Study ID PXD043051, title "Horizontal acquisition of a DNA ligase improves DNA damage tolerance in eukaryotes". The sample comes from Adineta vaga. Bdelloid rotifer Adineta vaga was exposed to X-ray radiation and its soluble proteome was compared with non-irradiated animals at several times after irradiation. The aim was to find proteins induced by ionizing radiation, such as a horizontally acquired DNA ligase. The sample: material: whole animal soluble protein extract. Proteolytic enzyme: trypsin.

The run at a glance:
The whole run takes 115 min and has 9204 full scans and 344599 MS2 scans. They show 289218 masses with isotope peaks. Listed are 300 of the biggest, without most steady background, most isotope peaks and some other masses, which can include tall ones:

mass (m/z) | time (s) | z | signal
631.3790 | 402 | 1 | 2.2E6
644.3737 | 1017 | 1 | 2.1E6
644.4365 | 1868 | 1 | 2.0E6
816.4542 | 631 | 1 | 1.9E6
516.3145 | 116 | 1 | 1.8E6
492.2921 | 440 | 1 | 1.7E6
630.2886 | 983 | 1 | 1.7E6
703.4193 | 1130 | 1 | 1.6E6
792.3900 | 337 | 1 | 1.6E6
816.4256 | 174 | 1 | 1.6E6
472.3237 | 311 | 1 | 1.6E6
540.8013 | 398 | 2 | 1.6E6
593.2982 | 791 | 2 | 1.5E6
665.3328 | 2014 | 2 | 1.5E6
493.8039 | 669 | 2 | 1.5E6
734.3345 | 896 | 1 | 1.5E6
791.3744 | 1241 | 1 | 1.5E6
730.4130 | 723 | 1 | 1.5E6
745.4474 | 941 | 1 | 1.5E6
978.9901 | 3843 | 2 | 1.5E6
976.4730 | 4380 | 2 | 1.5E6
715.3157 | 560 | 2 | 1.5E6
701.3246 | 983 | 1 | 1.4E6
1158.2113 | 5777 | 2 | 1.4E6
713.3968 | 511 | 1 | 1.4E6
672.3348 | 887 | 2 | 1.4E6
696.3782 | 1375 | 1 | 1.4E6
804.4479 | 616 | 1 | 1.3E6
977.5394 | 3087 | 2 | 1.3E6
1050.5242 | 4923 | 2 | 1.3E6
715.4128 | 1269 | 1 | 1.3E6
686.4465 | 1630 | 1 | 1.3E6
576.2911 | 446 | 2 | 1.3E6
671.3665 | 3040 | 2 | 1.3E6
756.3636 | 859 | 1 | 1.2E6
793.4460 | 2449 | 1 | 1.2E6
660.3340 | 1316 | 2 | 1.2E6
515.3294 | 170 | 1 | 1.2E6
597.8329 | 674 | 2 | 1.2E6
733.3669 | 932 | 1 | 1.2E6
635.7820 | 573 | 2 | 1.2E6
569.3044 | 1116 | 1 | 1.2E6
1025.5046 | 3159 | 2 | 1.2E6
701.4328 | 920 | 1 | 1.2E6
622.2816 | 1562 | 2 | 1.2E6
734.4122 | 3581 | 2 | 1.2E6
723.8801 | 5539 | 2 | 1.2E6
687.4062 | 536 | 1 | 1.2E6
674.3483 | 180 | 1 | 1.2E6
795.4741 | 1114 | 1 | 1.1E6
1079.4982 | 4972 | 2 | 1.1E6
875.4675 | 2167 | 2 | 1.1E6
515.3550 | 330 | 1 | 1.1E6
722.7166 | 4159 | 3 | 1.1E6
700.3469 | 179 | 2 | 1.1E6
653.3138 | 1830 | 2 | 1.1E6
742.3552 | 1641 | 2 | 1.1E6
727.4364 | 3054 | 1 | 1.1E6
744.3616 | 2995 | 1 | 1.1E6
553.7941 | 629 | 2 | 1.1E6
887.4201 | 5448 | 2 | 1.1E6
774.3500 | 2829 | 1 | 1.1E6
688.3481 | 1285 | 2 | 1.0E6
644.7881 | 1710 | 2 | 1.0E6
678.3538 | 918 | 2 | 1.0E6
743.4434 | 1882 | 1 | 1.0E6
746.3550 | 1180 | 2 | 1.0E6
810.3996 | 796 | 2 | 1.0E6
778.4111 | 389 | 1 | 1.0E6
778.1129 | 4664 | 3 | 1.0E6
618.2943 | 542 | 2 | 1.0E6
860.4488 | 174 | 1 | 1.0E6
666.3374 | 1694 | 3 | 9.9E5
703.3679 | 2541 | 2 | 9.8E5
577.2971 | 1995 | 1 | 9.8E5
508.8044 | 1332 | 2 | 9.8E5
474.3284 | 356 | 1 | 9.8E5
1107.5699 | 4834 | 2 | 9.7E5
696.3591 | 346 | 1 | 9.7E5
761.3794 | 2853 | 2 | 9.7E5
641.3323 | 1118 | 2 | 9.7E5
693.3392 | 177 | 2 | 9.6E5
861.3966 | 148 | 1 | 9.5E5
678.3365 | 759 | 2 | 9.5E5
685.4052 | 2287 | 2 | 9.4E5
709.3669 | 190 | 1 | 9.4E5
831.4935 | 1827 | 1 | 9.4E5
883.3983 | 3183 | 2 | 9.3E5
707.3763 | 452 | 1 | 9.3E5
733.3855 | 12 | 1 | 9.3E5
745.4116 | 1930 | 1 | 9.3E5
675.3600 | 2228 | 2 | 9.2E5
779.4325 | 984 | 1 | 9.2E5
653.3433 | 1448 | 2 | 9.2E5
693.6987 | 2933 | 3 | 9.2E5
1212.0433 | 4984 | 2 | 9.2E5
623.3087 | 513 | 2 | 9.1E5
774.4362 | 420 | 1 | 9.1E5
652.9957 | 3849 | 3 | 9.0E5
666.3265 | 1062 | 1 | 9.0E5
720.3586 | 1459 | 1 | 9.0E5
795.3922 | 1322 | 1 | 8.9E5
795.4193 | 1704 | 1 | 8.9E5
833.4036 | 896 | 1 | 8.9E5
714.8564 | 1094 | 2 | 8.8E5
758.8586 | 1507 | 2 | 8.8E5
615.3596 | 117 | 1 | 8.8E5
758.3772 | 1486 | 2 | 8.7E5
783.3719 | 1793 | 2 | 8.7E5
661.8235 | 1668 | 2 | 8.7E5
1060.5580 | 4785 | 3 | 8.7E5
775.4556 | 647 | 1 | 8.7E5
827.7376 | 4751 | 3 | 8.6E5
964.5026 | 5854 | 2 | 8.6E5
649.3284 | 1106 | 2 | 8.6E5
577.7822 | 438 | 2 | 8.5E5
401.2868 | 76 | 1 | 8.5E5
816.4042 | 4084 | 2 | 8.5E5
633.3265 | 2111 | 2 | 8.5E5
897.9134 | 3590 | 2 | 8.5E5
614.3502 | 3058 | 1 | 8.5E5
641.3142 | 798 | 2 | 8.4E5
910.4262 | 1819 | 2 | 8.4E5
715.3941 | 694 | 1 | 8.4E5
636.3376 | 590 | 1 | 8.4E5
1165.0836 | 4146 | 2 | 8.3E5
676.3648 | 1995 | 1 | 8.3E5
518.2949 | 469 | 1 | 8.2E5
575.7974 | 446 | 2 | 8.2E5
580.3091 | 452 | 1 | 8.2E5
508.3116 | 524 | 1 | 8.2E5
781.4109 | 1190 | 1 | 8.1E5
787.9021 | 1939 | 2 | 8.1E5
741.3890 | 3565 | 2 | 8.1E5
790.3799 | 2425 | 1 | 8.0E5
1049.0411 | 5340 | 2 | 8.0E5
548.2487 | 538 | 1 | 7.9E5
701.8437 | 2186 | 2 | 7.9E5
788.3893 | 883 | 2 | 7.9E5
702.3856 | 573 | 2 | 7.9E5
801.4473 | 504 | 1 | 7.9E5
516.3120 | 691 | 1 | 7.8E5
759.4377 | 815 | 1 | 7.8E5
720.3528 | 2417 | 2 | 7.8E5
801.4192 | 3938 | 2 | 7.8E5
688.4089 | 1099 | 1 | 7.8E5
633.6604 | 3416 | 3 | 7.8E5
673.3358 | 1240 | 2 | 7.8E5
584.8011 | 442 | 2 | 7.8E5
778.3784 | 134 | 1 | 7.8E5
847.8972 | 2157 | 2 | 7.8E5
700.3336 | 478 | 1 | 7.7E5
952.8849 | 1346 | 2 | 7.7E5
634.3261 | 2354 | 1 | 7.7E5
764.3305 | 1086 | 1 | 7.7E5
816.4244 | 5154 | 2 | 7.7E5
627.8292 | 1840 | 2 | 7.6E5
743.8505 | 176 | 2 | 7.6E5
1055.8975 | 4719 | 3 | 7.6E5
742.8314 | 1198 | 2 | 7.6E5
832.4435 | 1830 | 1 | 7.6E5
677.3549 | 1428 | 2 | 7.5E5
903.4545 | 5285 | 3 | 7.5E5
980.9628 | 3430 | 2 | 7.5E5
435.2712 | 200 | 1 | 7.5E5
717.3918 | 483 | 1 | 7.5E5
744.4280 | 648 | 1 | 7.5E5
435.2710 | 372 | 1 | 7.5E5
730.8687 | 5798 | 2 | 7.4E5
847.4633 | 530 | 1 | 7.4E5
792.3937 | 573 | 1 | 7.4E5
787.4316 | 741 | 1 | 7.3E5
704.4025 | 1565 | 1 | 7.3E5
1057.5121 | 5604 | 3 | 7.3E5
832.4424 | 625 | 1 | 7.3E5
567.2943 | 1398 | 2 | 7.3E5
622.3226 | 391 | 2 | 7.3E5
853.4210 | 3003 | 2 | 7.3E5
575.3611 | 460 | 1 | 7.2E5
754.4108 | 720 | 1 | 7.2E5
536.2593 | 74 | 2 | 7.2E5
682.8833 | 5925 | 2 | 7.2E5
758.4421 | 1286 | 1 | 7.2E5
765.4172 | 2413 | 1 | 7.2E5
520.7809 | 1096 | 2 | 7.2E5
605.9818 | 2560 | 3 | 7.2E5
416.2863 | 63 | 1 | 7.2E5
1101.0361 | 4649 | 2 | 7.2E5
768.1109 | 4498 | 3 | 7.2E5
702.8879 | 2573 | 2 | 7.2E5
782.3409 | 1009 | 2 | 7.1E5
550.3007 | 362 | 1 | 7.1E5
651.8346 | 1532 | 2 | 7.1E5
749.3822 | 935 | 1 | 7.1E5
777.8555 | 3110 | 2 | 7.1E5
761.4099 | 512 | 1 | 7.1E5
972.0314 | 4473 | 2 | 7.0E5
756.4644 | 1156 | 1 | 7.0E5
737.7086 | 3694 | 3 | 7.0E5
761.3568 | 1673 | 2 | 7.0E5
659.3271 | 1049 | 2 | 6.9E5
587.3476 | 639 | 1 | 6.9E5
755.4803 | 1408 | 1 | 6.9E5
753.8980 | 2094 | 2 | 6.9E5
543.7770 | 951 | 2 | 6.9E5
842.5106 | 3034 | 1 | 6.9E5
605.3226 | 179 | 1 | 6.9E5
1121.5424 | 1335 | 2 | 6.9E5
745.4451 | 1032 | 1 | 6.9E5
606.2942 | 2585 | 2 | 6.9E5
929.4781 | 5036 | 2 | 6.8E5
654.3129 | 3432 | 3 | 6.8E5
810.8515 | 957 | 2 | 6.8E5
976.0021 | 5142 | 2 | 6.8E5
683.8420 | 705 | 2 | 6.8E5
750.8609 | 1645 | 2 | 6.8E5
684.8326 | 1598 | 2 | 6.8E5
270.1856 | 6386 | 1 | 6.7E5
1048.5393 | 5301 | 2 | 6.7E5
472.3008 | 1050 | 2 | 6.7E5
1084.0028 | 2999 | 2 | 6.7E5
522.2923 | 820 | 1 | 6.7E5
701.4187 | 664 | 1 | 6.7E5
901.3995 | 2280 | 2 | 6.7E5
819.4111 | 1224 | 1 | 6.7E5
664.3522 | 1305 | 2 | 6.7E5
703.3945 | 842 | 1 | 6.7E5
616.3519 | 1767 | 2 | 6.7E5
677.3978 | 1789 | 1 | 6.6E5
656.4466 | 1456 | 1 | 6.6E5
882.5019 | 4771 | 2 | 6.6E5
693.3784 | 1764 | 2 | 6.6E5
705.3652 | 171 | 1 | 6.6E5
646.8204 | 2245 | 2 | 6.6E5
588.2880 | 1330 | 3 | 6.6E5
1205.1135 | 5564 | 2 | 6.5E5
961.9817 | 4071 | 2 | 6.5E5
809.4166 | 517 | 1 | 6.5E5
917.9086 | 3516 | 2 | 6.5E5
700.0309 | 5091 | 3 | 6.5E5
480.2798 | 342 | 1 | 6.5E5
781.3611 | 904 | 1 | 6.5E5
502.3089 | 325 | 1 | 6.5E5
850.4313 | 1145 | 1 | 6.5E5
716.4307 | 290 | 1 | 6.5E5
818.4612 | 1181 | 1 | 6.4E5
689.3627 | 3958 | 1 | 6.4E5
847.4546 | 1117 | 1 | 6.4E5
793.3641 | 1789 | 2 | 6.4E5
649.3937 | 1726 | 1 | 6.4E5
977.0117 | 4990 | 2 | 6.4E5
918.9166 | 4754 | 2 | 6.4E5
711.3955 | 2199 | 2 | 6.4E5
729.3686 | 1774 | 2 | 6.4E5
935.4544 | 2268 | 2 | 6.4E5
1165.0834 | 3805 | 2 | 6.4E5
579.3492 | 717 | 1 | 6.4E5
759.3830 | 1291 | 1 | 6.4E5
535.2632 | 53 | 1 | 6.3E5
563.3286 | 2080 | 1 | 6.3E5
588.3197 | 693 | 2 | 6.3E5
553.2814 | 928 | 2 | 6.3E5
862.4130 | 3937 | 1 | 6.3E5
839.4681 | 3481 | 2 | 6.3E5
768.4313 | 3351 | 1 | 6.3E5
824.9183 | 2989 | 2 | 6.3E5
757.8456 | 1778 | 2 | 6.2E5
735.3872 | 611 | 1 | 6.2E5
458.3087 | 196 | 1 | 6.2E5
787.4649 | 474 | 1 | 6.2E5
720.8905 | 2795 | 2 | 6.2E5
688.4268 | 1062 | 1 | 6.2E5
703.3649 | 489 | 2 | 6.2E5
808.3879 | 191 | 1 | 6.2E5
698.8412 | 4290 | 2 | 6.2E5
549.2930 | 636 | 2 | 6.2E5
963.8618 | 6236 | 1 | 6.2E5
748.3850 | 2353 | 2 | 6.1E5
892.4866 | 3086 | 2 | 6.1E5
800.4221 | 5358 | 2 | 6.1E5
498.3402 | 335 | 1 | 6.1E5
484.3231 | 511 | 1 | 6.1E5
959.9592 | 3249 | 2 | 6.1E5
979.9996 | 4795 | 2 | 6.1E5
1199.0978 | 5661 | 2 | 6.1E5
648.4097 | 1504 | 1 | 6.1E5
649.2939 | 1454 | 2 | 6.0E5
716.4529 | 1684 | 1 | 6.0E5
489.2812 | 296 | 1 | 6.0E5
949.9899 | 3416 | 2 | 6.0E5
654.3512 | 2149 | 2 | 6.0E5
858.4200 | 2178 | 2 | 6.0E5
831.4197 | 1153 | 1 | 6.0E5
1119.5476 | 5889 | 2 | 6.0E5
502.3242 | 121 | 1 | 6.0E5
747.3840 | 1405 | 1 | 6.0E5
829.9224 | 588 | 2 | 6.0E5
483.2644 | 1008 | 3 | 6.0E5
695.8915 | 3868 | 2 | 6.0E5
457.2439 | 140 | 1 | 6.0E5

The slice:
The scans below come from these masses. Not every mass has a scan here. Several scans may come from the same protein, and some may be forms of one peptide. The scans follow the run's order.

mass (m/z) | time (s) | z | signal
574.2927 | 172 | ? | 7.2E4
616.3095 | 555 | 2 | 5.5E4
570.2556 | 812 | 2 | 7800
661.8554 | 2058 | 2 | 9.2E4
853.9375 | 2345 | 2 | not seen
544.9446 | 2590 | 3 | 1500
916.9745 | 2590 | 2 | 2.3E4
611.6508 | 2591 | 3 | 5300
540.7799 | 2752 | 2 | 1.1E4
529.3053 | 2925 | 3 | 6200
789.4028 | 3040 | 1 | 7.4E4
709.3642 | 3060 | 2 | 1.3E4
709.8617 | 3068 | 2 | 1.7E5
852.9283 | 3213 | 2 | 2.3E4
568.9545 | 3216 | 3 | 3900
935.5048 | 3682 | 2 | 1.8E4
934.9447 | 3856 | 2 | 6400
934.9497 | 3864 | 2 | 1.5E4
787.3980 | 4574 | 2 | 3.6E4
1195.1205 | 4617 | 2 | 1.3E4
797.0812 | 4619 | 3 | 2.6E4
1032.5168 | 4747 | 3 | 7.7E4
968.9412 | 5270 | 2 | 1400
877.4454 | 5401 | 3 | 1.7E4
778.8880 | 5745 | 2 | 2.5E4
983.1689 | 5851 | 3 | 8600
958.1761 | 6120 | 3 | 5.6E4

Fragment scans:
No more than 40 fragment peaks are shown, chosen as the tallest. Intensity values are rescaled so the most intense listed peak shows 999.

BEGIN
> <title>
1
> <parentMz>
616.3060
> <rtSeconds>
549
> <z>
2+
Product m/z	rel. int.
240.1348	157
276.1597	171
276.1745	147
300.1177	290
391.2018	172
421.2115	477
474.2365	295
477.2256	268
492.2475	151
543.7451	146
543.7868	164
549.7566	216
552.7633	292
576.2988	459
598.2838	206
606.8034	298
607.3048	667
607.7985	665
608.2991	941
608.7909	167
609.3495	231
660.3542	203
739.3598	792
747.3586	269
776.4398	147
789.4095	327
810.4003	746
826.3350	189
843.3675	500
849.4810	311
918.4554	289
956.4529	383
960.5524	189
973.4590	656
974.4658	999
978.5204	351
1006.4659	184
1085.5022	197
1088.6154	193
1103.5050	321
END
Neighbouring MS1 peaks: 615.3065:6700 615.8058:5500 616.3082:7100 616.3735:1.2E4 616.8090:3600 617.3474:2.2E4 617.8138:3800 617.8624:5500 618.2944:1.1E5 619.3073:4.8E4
Labelled peaks: no assignments
Proposed sequence: no confident match

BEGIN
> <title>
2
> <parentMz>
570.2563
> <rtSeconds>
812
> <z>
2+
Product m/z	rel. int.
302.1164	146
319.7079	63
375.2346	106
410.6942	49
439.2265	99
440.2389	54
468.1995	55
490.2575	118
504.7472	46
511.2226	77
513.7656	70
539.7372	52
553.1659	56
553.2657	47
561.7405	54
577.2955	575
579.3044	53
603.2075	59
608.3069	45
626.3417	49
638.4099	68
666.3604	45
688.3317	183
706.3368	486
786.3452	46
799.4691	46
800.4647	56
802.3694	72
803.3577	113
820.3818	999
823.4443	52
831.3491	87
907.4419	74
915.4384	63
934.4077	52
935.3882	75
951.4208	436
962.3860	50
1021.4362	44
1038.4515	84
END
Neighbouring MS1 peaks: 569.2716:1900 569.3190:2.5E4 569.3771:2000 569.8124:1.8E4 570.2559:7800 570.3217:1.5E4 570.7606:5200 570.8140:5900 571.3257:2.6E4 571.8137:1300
Labelled peaks: 375.2346 (y3), 490.2575 (y4), 577.2955 (y5), 706.3368 (y6), 820.3818 (y7), 410.6942 (y7^2+), 951.4208 (y8), 1038.4515 (y9), 688.3317 (y6-H2O), 802.3694 (y7-H2O), 803.3577 (y7-NH3), 1021.4362 (y9-NH3), 511.2226 (y9-NH3^2+), 302.1164 (b3-H2O), 561.7405 (precursor-NH3^2+)
Proposed sequence: TSMNESDSIR [99%]

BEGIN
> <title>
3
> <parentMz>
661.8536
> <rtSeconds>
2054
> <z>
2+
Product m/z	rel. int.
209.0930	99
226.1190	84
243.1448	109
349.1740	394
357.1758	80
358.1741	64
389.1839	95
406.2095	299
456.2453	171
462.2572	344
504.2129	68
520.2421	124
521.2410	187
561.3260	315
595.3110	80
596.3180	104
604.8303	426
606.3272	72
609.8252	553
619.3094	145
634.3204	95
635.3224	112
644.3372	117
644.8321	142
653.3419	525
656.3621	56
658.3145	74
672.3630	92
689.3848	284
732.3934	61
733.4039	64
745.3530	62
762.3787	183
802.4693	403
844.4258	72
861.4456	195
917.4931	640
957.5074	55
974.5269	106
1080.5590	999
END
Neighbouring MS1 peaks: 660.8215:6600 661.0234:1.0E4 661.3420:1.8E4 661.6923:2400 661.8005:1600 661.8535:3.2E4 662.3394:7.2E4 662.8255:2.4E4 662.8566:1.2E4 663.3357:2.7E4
Labelled peaks: 349.1740 (y3), 462.2572 (y4), 561.3260 (y5), 689.3848 (y6), 802.4693 (y7), 917.4931 (y8), 1080.5590 (y9), 604.8303 (y10^2+), 243.1448 (b2), 406.2095 (b3), 521.2410 (b4), 634.3204 (b5), 762.3787 (b6), 861.4456 (b7), 974.5269 (b8), 672.3630 (y6-NH3), 596.3180 (y10-NH3^2+), 226.1190 (b2-NH3), 389.1839 (b3-NH3), 504.2129 (b4-NH3), 745.3530 (b6-NH3), 844.4258 (b7-NH3), 957.5074 (b8-NH3), 606.3272 (a5), 653.3419 (precursor-NH3^2+), 357.1758 (int. DLQ), 456.2453 (int. DLQV), 520.2421 (int. YDLQ)
Proposed sequence: NKYDLQVLSDK [99%]

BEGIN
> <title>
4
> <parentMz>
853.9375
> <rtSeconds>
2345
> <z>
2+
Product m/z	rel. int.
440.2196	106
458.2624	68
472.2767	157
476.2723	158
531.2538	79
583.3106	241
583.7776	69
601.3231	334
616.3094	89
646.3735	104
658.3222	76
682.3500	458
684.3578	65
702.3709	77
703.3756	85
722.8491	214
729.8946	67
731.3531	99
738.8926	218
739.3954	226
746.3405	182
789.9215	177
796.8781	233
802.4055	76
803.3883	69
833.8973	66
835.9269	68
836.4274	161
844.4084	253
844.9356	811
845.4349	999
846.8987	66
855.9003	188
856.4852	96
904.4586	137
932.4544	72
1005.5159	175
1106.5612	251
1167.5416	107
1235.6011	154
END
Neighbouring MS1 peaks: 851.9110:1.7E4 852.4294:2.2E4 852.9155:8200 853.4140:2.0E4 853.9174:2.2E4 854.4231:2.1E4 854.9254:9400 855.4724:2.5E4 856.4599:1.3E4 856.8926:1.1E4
Labelled peaks: 646.3735 (y5), 1235.6011 (y10), 682.3500 (y11^2+), 738.8926 (y12^2+), 472.2767 (b4), 845.4349 (b7), 932.4544 (b8), 531.2538 (b9^2+), 729.8946 (y12-H2O^2+), 904.4586 (a8), 844.9356 (precursor-H2O^2+), 739.3954 (y12^2+ isotope)
Proposed sequence: ETLKNMQSEKED[Methyl]IK [20%]; alternatively ETLKNMQSEKE[Methyl]DIK [10%]
Localization is not certain.

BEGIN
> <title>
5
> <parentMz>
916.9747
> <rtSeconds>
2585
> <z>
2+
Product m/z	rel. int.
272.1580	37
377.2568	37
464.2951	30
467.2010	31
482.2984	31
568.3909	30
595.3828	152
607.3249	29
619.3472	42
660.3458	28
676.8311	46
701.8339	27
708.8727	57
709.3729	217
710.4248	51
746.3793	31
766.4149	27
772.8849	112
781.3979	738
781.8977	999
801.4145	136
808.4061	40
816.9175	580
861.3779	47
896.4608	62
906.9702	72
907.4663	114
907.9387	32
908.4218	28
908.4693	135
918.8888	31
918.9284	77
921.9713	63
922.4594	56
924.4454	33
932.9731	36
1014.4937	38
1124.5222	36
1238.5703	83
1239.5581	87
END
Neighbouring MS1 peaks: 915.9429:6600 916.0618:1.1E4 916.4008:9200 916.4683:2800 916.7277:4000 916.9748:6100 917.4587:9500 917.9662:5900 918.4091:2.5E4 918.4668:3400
Labelled peaks: 619.3472 (y5), 766.4149 (y6), 1124.5222 (y9), 1238.5703 (y10), 781.3979 (y13^2+), 816.9175 (y14^2+), 272.1580 (b3), 482.2984 (b5), 595.3828 (b6), 772.8849 (y13-NH3^2+), 808.4061 (y14-NH3^2+), 908.4693 (precursor-NH3^2+), 781.8977 (y13^2+ isotope)
Proposed sequence: TVAPLLNNDEFNETKK [90%]

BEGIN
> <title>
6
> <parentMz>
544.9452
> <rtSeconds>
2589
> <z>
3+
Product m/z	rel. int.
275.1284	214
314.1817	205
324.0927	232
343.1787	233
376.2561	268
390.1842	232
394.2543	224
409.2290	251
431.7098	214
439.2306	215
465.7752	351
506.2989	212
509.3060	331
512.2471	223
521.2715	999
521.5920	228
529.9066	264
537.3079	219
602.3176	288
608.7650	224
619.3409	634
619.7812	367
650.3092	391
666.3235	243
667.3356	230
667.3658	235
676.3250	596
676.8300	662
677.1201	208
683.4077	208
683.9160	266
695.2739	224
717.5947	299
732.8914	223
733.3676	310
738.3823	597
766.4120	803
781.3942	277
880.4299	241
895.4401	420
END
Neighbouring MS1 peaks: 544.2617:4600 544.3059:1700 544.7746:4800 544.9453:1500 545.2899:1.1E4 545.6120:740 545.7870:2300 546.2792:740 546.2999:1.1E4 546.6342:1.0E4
Against scan 5, this peptide measures about 200.12 Da lighter. The two peak together, so the shorter may have broken off the longer in the ion source. Recurring here: scan 5's y5, y6 and y13^2+.
Labelled peaks: 376.2561 (y3), 619.3409 (y5), 766.4120 (y6), 895.4401 (y7), 619.7812 (y10^2+), 676.3250 (y11^2+), 781.3942 (y13^2+), 509.3060 (b5), 738.3823 (b7), 602.3176 (y5-NH3), 439.2306 (y7-H2O^2+), 667.3356 (y11-H2O^2+), 676.8300 (y11^2+ isotope)
Proposed sequence: APLLNNDEFNETKK [99%]

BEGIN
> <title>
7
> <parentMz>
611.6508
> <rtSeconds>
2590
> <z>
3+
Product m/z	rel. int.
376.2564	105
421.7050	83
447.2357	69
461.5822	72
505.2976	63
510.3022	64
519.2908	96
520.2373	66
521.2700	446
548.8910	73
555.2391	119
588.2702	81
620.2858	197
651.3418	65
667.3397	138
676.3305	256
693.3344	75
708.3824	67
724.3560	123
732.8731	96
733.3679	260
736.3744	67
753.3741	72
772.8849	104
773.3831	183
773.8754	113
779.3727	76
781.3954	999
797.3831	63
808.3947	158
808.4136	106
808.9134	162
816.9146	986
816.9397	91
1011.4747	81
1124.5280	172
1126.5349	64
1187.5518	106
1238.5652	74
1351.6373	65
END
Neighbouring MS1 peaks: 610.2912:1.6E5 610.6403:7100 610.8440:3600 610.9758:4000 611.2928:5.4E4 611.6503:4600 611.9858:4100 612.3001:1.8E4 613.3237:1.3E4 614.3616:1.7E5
The same neutral mass as scan 5, at another charge and at about the same time. Recurring here: that scan's y9, y10, y13^2+ and y14^2+.
Labelled peaks: 376.2564 (y3), 505.2976 (y4), 1124.5280 (y9), 1238.5652 (y10), 1351.6373 (y11), 676.3305 (y11^2+), 732.8731 (y12^2+), 781.3954 (y13^2+), 521.2700 (y13^3+), 816.9146 (y14^2+), 724.3560 (y12-NH3^2+), 772.8849 (y13-NH3^2+), 808.3947 (y14-NH3^2+), 667.3397 (int. PLLNND), 773.3831 (y13-NH3^2+ isotope)
Proposed sequence: TVAPLLNNDEFNETKK [99%]

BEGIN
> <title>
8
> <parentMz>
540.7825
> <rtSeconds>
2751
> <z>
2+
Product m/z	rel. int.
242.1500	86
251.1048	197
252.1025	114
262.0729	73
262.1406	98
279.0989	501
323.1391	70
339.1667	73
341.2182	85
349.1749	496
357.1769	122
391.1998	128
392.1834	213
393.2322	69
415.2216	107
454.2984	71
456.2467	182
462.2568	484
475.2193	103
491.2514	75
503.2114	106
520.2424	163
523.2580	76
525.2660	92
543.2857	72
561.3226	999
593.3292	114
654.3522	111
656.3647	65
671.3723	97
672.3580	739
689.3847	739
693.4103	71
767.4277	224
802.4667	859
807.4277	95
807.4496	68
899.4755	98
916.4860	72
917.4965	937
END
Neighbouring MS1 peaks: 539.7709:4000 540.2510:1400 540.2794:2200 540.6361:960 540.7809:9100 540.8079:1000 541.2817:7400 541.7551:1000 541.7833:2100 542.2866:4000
Against scan 3, the neutral mass is about 242.14 Da lighter. Shared peaks include that scan's y3, y4, y5, y6, y7 and y8. Shifted by that mass: that scan's b4 to 279.0989 (b2 here), b5 to 392.1834 (b3 here), b6 to 520.2424 (b4 here).
Labelled peaks: 262.1406 (y2), 349.1749 (y3), 462.2568 (y4), 561.3226 (y5), 689.3847 (y6), 802.4667 (y7), 917.4965 (y8), 279.0989 (b2), 392.1834 (b3), 520.2424 (b4), 671.3723 (y6-H2O), 672.3580 (y6-NH3), 503.2114 (b4-NH3), 251.1048 (a2), 242.1500 (int. LQ), 341.2182 (int. LQV), 357.1769 (int. DLQ), 415.2216 (int. VLSD), 456.2467 (int. DLQV)
Proposed sequence: YDLQVLSDK [99%]

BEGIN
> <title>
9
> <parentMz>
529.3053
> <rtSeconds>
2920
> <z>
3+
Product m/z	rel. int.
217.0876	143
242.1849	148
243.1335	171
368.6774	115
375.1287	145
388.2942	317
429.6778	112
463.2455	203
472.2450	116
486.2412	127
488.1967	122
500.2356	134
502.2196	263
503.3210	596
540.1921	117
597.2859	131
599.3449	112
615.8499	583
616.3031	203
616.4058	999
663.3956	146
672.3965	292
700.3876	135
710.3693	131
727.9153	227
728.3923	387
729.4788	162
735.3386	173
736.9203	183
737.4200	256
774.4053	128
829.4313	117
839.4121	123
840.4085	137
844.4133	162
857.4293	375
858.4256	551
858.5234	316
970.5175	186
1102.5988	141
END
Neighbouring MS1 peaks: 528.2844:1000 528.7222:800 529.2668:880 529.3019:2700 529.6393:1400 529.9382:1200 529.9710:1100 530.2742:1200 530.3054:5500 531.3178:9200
Labelled peaks: 388.2942 (y3), 503.3210 (y4), 616.4058 (y5), 729.4788 (y6), 858.5234 (y7), 1102.5988 (y9), 615.8499 (y10^2+), 672.3965 (y11^2+), 736.9203 (y12^2+), 243.1335 (b2), 599.3449 (b5), 728.3923 (b6), 857.4293 (b7), 970.5175 (b8), 663.3956 (y11-H2O^2+), 727.9153 (y12-H2O^2+), 710.3693 (b6-H2O), 839.4121 (b7-H2O), 840.4085 (b7-NH3), 700.3876 (a6), 829.4313 (a7), 502.2196 (int. KDEE), 737.4200 (y12^2+ isotope)
Proposed sequence: LELKDEELIDLKK [99%]

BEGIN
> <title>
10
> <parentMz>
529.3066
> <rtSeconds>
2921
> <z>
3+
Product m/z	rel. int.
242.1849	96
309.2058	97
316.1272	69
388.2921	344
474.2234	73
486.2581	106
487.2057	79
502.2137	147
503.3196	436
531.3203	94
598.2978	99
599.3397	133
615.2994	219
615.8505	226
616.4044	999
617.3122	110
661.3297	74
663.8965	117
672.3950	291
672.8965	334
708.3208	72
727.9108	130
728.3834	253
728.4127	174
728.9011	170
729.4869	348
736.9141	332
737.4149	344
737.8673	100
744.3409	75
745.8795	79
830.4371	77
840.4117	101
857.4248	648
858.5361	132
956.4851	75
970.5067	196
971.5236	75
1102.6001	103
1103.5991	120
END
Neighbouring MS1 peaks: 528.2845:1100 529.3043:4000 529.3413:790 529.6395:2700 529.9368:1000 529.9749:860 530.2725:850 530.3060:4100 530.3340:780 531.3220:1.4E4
The same precursor as scan 9 and at about the same time. Shared peaks include that scan's y4, y5, y6, y7, y9, y10^2+, y11^2+ and y12^2+.
Labelled peaks: 388.2921 (y3), 503.3196 (y4), 616.4044 (y5), 729.4869 (y6), 858.5361 (y7), 1102.6001 (y9), 615.8505 (y10^2+), 672.3950 (y11^2+), 736.9141 (y12^2+), 599.3397 (b5), 728.3834 (b6), 857.4248 (b7), 970.5067 (b8), 727.9108 (y12-H2O^2+), 242.1849 (int. LK), 486.2581 (int. ELKD), 487.2057 (int. DEEL), 502.2137 (int. KDEE), 672.8965 (y11^2+ isotope), 728.4127 (y12-H2O^2+ isotope), 737.4149 (y12^2+ isotope), 1103.5991 (y9 isotope)
Proposed sequence: LELKDEELIDLKK [99%]

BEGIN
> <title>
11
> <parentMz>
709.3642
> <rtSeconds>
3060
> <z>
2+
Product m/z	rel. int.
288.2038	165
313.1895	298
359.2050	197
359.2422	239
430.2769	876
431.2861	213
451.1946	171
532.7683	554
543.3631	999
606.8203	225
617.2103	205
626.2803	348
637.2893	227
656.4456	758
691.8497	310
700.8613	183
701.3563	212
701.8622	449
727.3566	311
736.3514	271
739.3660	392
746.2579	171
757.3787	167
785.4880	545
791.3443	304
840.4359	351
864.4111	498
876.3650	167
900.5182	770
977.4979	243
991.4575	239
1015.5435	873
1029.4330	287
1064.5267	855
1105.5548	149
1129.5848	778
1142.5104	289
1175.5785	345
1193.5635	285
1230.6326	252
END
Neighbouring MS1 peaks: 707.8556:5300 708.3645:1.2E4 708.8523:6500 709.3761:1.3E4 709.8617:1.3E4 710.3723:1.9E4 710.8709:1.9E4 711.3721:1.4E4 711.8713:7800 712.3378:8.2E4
Labelled peaks: 736.3514 (y5), 864.4111 (y6), 977.4979 (y7), 1105.5548 (y8), 313.1895 (b3), 700.8613 (precursor-NH3^2+)
Proposed sequence: VVNQLQNWNFR [65%]

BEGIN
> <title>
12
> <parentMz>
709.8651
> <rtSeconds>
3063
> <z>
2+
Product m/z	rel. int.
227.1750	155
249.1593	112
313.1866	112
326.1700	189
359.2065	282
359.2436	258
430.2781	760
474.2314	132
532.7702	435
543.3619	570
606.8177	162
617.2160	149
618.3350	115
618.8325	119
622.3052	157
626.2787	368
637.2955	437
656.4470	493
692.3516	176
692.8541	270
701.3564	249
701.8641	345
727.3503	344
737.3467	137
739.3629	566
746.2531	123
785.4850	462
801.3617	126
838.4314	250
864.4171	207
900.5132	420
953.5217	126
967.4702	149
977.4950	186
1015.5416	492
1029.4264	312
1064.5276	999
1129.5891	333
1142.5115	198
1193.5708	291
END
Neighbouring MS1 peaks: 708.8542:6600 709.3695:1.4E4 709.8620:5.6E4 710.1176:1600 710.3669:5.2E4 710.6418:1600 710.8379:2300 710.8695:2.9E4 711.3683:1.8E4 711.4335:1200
Labelled peaks: 622.3052 (y4), 864.4171 (y6), 977.4950 (y7), 313.1866 (b3), 701.3564 (precursor-NH3^2+), 701.8641 (precursor-NH3^2+ isotope)
Proposed sequence: VVNQ[Deamidated]LQNWNFR [40%]; alternatively VVN[Deamidated]QLQNWNFR [10%]; alternatively VVNQLQNWNFR picked at isotope +1 [5%]
The extra dalton could be deamidation or an isotope peak.

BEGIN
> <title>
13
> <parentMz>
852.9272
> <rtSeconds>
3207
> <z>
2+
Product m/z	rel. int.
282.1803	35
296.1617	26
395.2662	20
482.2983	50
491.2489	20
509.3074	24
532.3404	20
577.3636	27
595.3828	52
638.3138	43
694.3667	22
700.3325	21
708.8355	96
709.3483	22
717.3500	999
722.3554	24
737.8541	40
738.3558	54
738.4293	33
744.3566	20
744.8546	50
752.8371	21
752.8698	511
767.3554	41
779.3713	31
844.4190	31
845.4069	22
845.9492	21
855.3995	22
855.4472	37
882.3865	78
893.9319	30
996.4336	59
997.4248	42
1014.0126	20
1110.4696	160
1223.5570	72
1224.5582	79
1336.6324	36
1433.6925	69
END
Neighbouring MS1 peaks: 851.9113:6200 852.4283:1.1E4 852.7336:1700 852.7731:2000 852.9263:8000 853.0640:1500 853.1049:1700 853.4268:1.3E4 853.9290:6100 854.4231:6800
Relative to scan 7, this peptide measures about 128.09 Da lighter. Moved by the same mass, divided by the ion's charge: scan 7's y9 to 996.4336 (y8 here), y10 to 1110.4696 (y9 here), y11 to 1223.5570 (y10 here), y13^2+ to 717.3500 (y12^2+ here), y14^2+ to 752.8698 (y13^2+ here).
Labelled peaks: 491.2489 (y4), 638.3138 (y5), 767.3554 (y6), 882.3865 (y7), 996.4336 (y8), 1110.4696 (y9), 1223.5570 (y10), 1336.6324 (y11), 1433.6925 (y12), 717.3500 (y12^2+), 752.8698 (y13^2+), 482.2983 (b5), 595.3828 (b6), 708.8355 (y12-NH3^2+), 744.3566 (y13-NH3^2+), 844.4190 (precursor-NH3^2+), 282.1803 (int. APL), 395.2662 (int. APLL), 1224.5582 (y10 isotope)
Proposed sequence: TVAPLLNNDEFNETK [99%]

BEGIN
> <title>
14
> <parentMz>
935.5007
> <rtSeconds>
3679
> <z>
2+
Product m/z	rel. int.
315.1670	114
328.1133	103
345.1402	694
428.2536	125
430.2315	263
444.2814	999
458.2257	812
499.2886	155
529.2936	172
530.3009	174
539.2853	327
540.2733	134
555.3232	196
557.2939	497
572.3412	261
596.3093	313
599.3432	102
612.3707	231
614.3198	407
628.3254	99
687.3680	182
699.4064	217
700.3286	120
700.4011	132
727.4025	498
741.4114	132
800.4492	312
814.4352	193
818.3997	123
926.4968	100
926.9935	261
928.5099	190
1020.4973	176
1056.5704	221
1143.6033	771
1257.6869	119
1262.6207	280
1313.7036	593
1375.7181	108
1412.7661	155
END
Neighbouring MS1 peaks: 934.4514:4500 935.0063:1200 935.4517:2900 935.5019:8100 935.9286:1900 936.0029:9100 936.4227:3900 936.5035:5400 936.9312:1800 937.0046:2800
Labelled peaks: 444.2814 (y4), 572.3412 (y5), 687.3680 (y6), 800.4492 (y7), 928.5099 (y8), 1056.5704 (y9), 1143.6033 (y10), 1313.7036 (y12), 1412.7661 (y13), 345.1402 (b3), 458.2257 (b4), 557.2939 (b5), 614.3198 (b6), 727.4025 (b7), 814.4352 (b8), 555.3232 (y5-NH3), 328.1133 (b3-NH3), 539.2853 (b5-H2O), 540.2733 (b5-NH3), 596.3093 (b6-H2O), 430.2315 (a4), 699.4064 (a7), 926.4968 (precursor-H2O^2+), 926.9935 (precursor-NH3^2+)
Proposed sequence: TQDLVGISQQLDQPSIK [99%]

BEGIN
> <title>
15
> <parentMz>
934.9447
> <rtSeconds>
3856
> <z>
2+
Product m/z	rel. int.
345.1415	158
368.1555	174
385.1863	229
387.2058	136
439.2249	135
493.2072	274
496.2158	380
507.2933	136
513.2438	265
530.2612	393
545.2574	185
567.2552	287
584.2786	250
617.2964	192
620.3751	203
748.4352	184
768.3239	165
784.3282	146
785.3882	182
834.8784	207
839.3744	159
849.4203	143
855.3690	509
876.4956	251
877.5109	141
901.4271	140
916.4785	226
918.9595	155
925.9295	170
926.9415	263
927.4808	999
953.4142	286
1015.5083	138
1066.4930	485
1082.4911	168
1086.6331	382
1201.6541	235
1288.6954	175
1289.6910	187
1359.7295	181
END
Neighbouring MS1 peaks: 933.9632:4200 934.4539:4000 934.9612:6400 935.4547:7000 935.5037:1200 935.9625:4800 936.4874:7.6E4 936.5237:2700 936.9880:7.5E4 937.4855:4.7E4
Labelled peaks: no assignments
Proposed sequence: unassigned

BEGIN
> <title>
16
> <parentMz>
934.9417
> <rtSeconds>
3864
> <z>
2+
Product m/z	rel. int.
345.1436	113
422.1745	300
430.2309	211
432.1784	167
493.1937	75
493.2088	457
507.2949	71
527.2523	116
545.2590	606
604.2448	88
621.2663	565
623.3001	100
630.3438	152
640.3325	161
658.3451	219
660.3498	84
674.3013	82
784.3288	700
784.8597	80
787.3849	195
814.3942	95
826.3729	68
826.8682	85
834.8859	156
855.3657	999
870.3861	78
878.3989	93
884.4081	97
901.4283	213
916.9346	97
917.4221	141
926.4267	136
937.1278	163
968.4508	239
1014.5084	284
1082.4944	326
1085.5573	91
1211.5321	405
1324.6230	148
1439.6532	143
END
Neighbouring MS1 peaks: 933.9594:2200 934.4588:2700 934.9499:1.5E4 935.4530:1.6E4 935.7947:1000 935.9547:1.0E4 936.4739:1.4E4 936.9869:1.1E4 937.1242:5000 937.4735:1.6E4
Labelled peaks: no assignments
Proposed sequence: no reliable match

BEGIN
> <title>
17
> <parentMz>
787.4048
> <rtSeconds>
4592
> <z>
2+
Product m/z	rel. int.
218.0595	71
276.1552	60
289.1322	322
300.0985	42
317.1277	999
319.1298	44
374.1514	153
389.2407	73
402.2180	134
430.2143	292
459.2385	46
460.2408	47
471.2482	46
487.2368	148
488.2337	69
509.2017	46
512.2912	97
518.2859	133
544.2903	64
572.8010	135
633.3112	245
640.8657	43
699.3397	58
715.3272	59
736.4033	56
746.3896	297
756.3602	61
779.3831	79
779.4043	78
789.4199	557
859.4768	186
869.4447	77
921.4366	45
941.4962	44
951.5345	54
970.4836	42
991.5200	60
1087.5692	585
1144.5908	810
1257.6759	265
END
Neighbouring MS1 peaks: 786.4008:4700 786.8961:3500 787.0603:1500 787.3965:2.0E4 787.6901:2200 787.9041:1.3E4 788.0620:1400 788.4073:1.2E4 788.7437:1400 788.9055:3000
Labelled peaks: 276.1552 (y2), 389.2407 (y3), 518.2859 (y4), 633.3112 (y5), 746.3896 (y6), 859.4768 (y7), 1087.5692 (y9), 544.2903 (y9^2+), 1144.5908 (y10), 572.8010 (y10^2+), 1257.6759 (y11), 218.0595 (b2), 317.1277 (b3), 430.2143 (b4), 487.2368 (b5), 715.3272 (b7), 941.4962 (b9), 289.1322 (a3), 402.2180 (a4), 459.2385 (a5), 471.2482 (int. LIDE), 699.3397 (int. PMLIDE)
Proposed sequence: C[Carbamidomethyl]GVIGPMLIDEIEK [99%]

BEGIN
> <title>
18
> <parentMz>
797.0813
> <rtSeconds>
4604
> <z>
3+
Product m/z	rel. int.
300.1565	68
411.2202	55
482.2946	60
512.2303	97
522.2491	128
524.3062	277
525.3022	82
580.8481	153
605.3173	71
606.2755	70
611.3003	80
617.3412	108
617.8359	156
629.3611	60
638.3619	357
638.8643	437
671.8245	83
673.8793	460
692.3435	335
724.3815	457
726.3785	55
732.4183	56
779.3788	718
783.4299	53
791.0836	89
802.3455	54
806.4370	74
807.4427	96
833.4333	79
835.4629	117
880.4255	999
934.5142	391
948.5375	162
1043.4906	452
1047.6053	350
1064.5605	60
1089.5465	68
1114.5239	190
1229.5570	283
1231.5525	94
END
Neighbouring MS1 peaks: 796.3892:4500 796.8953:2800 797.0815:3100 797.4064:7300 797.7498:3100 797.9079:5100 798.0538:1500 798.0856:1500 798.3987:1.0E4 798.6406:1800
Labelled peaks: 605.3173 (y5), 692.3435 (y6), 779.3788 (y7), 880.4255 (y8), 1043.4906 (y9), 522.2491 (y9^2+), 1114.5239 (y10), 1229.5570 (y11), 671.8245 (y12^2+), 833.4333 (y15^2+), 611.3003 (b5), 724.3815 (b6), 411.2202 (b7^2+), 934.5142 (b8), 1047.6053 (b9), 524.3062 (b9^2+), 580.8481 (b10^2+), 638.3619 (b11^2+), 673.8793 (b12^2+), 606.2755 (y11-H2O^2+), 629.3611 (b11-H2O^2+), 791.0836 (precursor-H2O^3+), 300.1565 (int. IDA), 512.2303 (int. LTC[Carbamidomethyl]H), 638.8643 (b11^2+ isotope)
Proposed sequence: VLTC[Carbamidomethyl]HIPLLIDAYTSSSEELK [99%]

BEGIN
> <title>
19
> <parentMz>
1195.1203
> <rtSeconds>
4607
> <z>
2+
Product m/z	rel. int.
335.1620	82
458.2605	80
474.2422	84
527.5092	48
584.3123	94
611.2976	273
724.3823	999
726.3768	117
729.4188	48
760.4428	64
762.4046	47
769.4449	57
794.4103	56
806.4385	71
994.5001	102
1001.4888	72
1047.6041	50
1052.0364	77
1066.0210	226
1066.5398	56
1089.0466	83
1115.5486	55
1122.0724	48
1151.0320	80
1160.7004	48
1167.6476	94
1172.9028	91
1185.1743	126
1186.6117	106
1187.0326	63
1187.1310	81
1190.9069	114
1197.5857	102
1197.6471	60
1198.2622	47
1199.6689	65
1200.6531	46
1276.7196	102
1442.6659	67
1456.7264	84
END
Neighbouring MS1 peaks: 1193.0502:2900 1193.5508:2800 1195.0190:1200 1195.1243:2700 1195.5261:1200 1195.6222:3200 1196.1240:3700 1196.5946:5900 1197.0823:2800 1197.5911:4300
Same neutral mass as scan 18, at another charge and at about the same time. The peaks in common include scan 18's b5, b6 and b9.
Labelled peaks: 1089.0466 (y19^2+), 474.2422 (b4), 611.2976 (b5), 724.3823 (b6), 1047.6041 (b9), 1160.7004 (b10), 1122.0724 (b20^2+), 1186.6117 (precursor-NH3^2+)
Proposed sequence: VLTC[Carbamidomethyl]HIPLLIDAYTSSSEELK [90%]

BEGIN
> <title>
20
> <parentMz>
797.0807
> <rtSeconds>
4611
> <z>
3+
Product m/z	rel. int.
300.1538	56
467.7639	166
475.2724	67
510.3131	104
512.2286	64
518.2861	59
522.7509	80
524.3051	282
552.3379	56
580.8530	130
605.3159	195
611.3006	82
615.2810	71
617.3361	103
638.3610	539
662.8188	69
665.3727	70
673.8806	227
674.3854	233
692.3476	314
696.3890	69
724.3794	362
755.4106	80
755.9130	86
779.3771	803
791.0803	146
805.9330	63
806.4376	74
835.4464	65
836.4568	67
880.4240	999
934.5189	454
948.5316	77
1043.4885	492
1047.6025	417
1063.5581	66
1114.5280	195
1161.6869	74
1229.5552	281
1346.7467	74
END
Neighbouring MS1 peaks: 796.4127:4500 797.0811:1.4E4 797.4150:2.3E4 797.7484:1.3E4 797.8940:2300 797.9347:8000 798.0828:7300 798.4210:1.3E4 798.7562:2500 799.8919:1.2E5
Same precursor as scan 18 and at about the same time. The peaks in common include that scan's b12^2+, y5, y6, y7, y8, y9, y10 and y11.
Labelled peaks: 518.2861 (y4), 605.3159 (y5), 692.3476 (y6), 779.3771 (y7), 880.4240 (y8), 1043.4885 (y9), 1114.5280 (y10), 1229.5552 (y11), 615.2810 (y11^2+), 611.3006 (b5), 724.3794 (b6), 934.5189 (b8), 467.7639 (b8^2+), 1047.6025 (b9), 524.3051 (b9^2+), 580.8530 (b10^2+), 638.3610 (b11^2+), 1346.7467 (b12), 673.8806 (b12^2+), 755.4106 (b13^2+), 805.9330 (b14^2+), 662.8188 (y12-H2O^2+), 696.3890 (a6), 791.0803 (precursor-H2O^3+), 300.1538 (int. IDA), 512.2286 (int. LTC[Carbamidomethyl]H), 552.3379 (int. PLLID), 674.3854 (b12^2+ isotope), 755.9130 (b13^2+ isotope), 806.4376 (b14^2+ isotope)
Proposed sequence: VLTC[Carbamidomethyl]HIPLLIDAYTSSSEELK [99%]

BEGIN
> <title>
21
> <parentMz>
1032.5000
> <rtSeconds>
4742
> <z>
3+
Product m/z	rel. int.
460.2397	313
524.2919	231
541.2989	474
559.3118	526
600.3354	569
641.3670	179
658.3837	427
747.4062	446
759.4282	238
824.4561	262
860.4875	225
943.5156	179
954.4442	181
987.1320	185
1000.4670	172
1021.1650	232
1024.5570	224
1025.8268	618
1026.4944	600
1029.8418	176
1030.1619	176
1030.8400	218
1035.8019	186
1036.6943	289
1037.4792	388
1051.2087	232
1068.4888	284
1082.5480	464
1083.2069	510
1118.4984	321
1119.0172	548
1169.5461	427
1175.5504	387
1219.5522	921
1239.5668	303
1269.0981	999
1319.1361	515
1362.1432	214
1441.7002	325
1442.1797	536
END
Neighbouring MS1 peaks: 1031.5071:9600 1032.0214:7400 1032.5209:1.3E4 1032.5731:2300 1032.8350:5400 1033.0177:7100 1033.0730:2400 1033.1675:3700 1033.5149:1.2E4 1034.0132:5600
Labelled peaks: no assignments
Proposed sequence: unidentified

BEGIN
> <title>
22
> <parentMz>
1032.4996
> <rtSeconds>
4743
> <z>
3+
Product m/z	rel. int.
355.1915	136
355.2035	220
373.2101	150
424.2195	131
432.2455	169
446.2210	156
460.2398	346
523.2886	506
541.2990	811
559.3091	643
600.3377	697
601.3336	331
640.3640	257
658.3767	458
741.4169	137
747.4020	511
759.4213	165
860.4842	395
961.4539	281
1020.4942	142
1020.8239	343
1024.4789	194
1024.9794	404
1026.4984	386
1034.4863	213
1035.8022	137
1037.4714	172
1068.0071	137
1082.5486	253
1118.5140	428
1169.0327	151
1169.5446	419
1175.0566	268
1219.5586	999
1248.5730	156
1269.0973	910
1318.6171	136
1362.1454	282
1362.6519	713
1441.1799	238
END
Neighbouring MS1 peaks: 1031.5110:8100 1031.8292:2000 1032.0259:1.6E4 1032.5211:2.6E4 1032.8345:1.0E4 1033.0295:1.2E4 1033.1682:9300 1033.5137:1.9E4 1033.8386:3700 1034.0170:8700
Labelled peaks: no assignments
Proposed sequence: no confident match

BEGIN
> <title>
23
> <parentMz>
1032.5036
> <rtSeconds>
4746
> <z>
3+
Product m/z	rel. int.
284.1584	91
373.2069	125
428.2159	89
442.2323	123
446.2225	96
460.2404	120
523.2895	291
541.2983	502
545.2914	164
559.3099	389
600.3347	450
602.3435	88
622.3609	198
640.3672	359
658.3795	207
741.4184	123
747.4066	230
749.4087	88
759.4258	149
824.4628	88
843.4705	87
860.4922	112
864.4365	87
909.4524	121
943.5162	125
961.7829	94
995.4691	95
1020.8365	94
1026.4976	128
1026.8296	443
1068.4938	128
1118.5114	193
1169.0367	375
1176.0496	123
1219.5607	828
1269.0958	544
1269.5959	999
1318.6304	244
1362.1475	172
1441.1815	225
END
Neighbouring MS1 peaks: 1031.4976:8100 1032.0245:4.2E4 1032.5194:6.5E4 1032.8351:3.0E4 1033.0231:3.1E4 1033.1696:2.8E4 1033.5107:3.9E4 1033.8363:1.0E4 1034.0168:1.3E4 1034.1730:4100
Labelled peaks: no assignments
Proposed sequence: unidentified

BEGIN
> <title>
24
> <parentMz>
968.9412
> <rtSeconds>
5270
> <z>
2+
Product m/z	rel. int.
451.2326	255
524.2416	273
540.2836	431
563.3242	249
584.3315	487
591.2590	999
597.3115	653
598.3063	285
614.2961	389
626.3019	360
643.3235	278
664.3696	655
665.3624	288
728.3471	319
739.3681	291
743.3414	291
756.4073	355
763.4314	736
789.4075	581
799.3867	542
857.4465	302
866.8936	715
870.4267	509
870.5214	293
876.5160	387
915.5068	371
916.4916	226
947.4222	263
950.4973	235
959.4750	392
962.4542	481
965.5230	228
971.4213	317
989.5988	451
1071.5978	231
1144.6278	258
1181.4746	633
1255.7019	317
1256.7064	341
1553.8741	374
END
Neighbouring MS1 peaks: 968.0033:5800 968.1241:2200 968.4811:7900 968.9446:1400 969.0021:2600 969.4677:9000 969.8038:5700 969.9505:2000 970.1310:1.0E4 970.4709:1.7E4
Labelled peaks: 451.2326 (y3), 614.2961 (y4), 743.3414 (y5), 1181.4746 (y8), 866.8936 (y14^2+), 643.3235 (b7), 756.4073 (b8), 626.3019 (b7-NH3)
Proposed sequence: FGPNGGLIFC[Carbamidomethyl]MEYFER [90%]
Looks chimeric with: EMSTVANDVIIVTSSLTR, charge 2, m/z 968.51; its peaks: 664.3696 (y6), 763.4314 (y7), 876.5160 (y8), 947.4222 (b9), 989.5988 (y9)

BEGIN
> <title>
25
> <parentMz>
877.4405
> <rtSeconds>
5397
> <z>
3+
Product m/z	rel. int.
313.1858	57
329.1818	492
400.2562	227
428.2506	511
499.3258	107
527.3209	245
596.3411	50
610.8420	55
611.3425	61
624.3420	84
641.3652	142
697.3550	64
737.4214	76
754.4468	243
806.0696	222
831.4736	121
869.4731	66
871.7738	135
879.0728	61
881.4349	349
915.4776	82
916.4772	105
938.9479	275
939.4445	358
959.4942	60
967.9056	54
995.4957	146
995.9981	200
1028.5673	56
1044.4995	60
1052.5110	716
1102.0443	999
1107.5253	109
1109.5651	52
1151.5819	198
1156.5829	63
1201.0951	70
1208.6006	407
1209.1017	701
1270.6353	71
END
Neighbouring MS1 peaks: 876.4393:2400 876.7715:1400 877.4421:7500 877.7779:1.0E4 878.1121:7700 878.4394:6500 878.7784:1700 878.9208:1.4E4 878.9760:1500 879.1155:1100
Labelled peaks: no assignments
Proposed sequence: none found

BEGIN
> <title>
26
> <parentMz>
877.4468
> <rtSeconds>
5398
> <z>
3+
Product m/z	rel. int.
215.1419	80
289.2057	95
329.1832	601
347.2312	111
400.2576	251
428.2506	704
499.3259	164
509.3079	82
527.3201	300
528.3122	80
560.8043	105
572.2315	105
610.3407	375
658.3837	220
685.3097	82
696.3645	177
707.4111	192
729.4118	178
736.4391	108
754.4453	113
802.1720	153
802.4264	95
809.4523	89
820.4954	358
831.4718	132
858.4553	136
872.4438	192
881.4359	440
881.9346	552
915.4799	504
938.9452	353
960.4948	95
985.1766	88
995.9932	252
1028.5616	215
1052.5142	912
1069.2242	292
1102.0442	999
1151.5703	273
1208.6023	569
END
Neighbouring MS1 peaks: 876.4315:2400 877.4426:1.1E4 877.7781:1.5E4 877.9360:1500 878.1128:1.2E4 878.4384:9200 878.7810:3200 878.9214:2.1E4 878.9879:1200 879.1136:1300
Labelled peaks: no assignments
Proposed sequence: no peptide assigned

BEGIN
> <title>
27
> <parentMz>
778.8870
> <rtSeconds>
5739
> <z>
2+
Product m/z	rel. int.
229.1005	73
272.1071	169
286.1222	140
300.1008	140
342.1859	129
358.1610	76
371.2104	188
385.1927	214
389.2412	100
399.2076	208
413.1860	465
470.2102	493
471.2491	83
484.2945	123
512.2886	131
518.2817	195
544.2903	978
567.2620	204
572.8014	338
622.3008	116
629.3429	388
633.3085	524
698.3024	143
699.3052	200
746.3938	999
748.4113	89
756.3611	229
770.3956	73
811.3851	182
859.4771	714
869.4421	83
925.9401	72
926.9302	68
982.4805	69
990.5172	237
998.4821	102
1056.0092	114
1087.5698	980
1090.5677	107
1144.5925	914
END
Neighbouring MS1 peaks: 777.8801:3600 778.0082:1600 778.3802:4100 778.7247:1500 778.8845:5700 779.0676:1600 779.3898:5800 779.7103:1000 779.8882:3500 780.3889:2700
Relative to scan 17, this peptide measures about 17.04 Da lighter. Recurring here: that scan's y4, y5, y6, y7, y9, y9^2+, y10 and y10^2+. Shifted by that mass: that scan's b3 to 300.1008, b4 to 413.1860, b5 to 470.2102, b7 to 698.3024.
Labelled peaks: 389.2412 (y3), 518.2817 (y4), 633.3085 (y5), 746.3938 (y6), 859.4771 (y7), 990.5172 (y8), 1087.5698 (y9), 544.2903 (y9^2+), 1144.5925 (y10), 572.8014 (y10^2+), 629.3429 (y11^2+), 300.1008 (b3), 413.1860 (b4), 470.2102 (b5), 567.2620 (b6), 698.3024 (b7), 811.3851 (b8), 272.1071 (a3), 385.1927 (a4), 229.1005 (int. PM), 286.1222 (int. GPM), 342.1859 (int. PML), 358.1610 (int. IDE), 399.2076 (int. IGPM), 471.2491 (int. LIDE)
Proposed sequence: C[Pyro-carbamidomethyl]GVIGPMLIDEIEK [70%]

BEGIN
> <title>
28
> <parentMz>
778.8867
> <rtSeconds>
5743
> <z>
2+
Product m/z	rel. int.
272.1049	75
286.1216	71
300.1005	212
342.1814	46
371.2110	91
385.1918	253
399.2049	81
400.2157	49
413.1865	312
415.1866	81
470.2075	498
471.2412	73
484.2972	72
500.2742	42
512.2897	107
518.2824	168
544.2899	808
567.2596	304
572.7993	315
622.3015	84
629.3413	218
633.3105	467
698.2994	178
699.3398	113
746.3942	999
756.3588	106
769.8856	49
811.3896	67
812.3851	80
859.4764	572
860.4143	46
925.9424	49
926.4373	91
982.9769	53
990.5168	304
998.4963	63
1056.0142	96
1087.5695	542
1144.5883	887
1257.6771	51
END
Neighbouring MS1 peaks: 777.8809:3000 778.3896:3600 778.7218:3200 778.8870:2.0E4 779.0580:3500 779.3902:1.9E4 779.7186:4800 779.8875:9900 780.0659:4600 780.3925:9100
Against scan 17, this peptide measures about 17.04 Da lighter. Shared peaks include that scan's y5, y6, y7, y9, y9^2+, y10, y10^2+ and y11. Moved by the same mass: that scan's b3 to 300.1005, b4 to 413.1865, b5 to 470.2075, b7 to 698.2994.
Labelled peaks: 518.2824 (y4), 633.3105 (y5), 746.3942 (y6), 859.4764 (y7), 990.5168 (y8), 1087.5695 (y9), 544.2899 (y9^2+), 1144.5883 (y10), 572.7993 (y10^2+), 1257.6771 (y11), 629.3413 (y11^2+), 300.1005 (b3), 413.1865 (b4), 470.2075 (b5), 567.2596 (b6), 698.2994 (b7), 811.3896 (b8), 500.2742 (y4-H2O), 272.1049 (a3), 385.1918 (a4), 769.8856 (precursor-H2O^2+), 286.1216 (int. GPM), 399.2049 (int. IGPM), 699.3398 (int. PMLIDE)
Proposed sequence: C[Pyro-carbamidomethyl]GVIGPMLIDEIEK [70%]

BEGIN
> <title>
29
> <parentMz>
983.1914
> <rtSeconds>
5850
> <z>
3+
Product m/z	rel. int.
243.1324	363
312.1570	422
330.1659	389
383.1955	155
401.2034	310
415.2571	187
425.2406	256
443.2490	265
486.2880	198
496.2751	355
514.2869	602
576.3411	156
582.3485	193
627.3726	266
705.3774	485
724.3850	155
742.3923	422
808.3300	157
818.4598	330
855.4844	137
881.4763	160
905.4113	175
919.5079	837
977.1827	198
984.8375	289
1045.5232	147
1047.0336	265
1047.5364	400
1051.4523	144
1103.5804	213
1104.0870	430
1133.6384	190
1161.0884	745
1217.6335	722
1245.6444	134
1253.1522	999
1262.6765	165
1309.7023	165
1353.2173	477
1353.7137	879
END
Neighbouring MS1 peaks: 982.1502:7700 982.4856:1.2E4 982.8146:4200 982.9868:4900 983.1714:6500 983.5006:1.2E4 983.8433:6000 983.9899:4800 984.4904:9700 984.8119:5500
Labelled peaks: no assignments
Proposed sequence: no reliable match

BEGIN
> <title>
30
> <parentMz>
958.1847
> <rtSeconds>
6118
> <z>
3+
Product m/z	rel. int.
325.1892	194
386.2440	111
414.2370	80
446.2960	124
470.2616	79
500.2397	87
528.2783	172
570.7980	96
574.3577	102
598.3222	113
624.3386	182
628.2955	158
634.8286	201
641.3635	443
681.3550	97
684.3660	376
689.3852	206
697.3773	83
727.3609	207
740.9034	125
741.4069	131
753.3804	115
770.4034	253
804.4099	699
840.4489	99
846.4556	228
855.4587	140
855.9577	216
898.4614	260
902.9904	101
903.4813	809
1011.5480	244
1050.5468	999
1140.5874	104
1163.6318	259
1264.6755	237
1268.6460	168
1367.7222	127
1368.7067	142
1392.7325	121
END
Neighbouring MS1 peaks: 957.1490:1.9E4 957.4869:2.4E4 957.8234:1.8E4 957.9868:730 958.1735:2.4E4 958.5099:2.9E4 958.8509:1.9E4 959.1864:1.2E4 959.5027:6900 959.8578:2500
Labelled peaks: 446.2960 (y4), 574.3577 (y5), 689.3852 (y6), 804.4099 (y7), 903.4813 (y8), 1050.5468 (y9), 1163.6318 (y10), 1264.6755 (y11), 1392.7325 (y12), 414.2370 (b4), 528.2783 (b5), 641.3635 (b6), 770.4034 (b7), 898.4614 (b8), 1011.5480 (b9), 1140.5874 (b10), 1268.6460 (b11), 1367.7222 (b12), 624.3386 (b6-NH3), 753.3804 (b7-NH3), 470.2616 (int. IEQV)
Proposed sequence: ISNVNIEQIEQVIQTIFVDDQSVIK [99%]

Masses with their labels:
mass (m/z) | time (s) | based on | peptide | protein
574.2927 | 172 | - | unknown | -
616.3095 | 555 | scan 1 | unknown | -
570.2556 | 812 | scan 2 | TSMNESDSIR | Dynactin subunit 1 (A0A819BIG1)
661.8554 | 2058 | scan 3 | NKYDLQVLSDK | Uncharacterized protein (A0A814DUX6)
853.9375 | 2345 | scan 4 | ETLKNMQSEKED[Methyl]IK (only a guess) | Dynactin subunit 1 (A0A819BIG1), if the peptide is right
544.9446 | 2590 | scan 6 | APLLNNDEFNETKK | Acireductone dioxygenase (A0A818MHK9)
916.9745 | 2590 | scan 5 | TVAPLLNNDEFNETKK | Acireductone dioxygenase (A0A818MHK9)
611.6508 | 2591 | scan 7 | TVAPLLNNDEFNETKK | Acireductone dioxygenase (A0A818MHK9)
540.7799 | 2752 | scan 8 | YDLQVLSDK | Uncharacterized protein (A0A814DUX6)
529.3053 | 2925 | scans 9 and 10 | LELKDEELIDLKK | Dynactin subunit 1 (A0A819BIG1)
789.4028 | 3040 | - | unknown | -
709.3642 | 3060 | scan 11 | VVNQLQNWNFR (uncertain) | GPN-loop GTPase 3 (A0A815XH78), if the peptide is right
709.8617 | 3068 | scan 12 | VVNQ[Deamidated]LQNWNFR (only a guess) | GPN-loop GTPase 3 (A0A815XH78), if the peptide is right
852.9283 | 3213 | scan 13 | TVAPLLNNDEFNETK | Acireductone dioxygenase (A0A818MHK9)
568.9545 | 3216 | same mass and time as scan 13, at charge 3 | TVAPLLNNDEFNETK | Acireductone dioxygenase (A0A818MHK9)
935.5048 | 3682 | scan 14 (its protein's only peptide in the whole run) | TQDLVGISQQLDQPSIK | AAA+ ATPase domain-containing protein (A0A814IXS9) (rests on one peptide)
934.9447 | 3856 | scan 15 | unknown | -
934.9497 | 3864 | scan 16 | unknown | -
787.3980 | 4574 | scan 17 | C[Carbamidomethyl]GVIGPMLIDEIEK | Uncharacterized protein (A0A813PQ85)
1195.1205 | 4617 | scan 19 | VLTC[Carbamidomethyl]HIPLLIDAYTSSSEELK | Uncharacterized protein (A0A813PQ85)
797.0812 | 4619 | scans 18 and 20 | VLTC[Carbamidomethyl]HIPLLIDAYTSSSEELK | Uncharacterized protein (A0A813PQ85)
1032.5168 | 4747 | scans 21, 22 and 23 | unknown | -
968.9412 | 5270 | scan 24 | FGPNGGLIFC[Carbamidomethyl]MEYFER | GPN-loop GTPase 3 (A0A815XH78)
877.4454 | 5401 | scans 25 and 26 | unknown | -
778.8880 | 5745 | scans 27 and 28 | C[Pyro-carbamidomethyl]GVIGPMLIDEIEK (uncertain) | Uncharacterized protein (A0A813PQ85), if the peptide is right
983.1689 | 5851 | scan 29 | unknown | -
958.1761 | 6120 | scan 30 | ISNVNIEQIEQVIQTIFVDDQSVIK | Uncharacterized protein (A0A813PQ85)

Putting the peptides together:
- Scans 2, 9 and 10: 2 peptides of Dynactin subunit 1 (JYZ213_LOCUS34976, A0A819BIG1, Adineta steineri). These scans cover residues 956-965 and 968-980 of its 1283 residues. Scan 4 may belong here too.
- Scans 3 and 8: 2 peptides of Uncharacterized protein (BJG266_LOCUS13719, A0A814DUX6, Adineta steineri). These scans cover residues 163-173 of its 196 residues.
- Scans 5, 6, 7 and 13: 3 peptides of Acireductone dioxygenase (OXD698_LOCUS5666, A0A818MHK9, Adineta steineri). These scans cover residues 30-45 of its 754 residues.
- Scans 17, 18, 19, 20 and 30: 3 peptides of Uncharacterized protein (XAT740_LOCUS751, A0A813PQ85, Adineta ricciae). These scans cover residues 121-145, 192-205 and 245-265 of its 280 residues. Scans 27 and 28 may belong here too.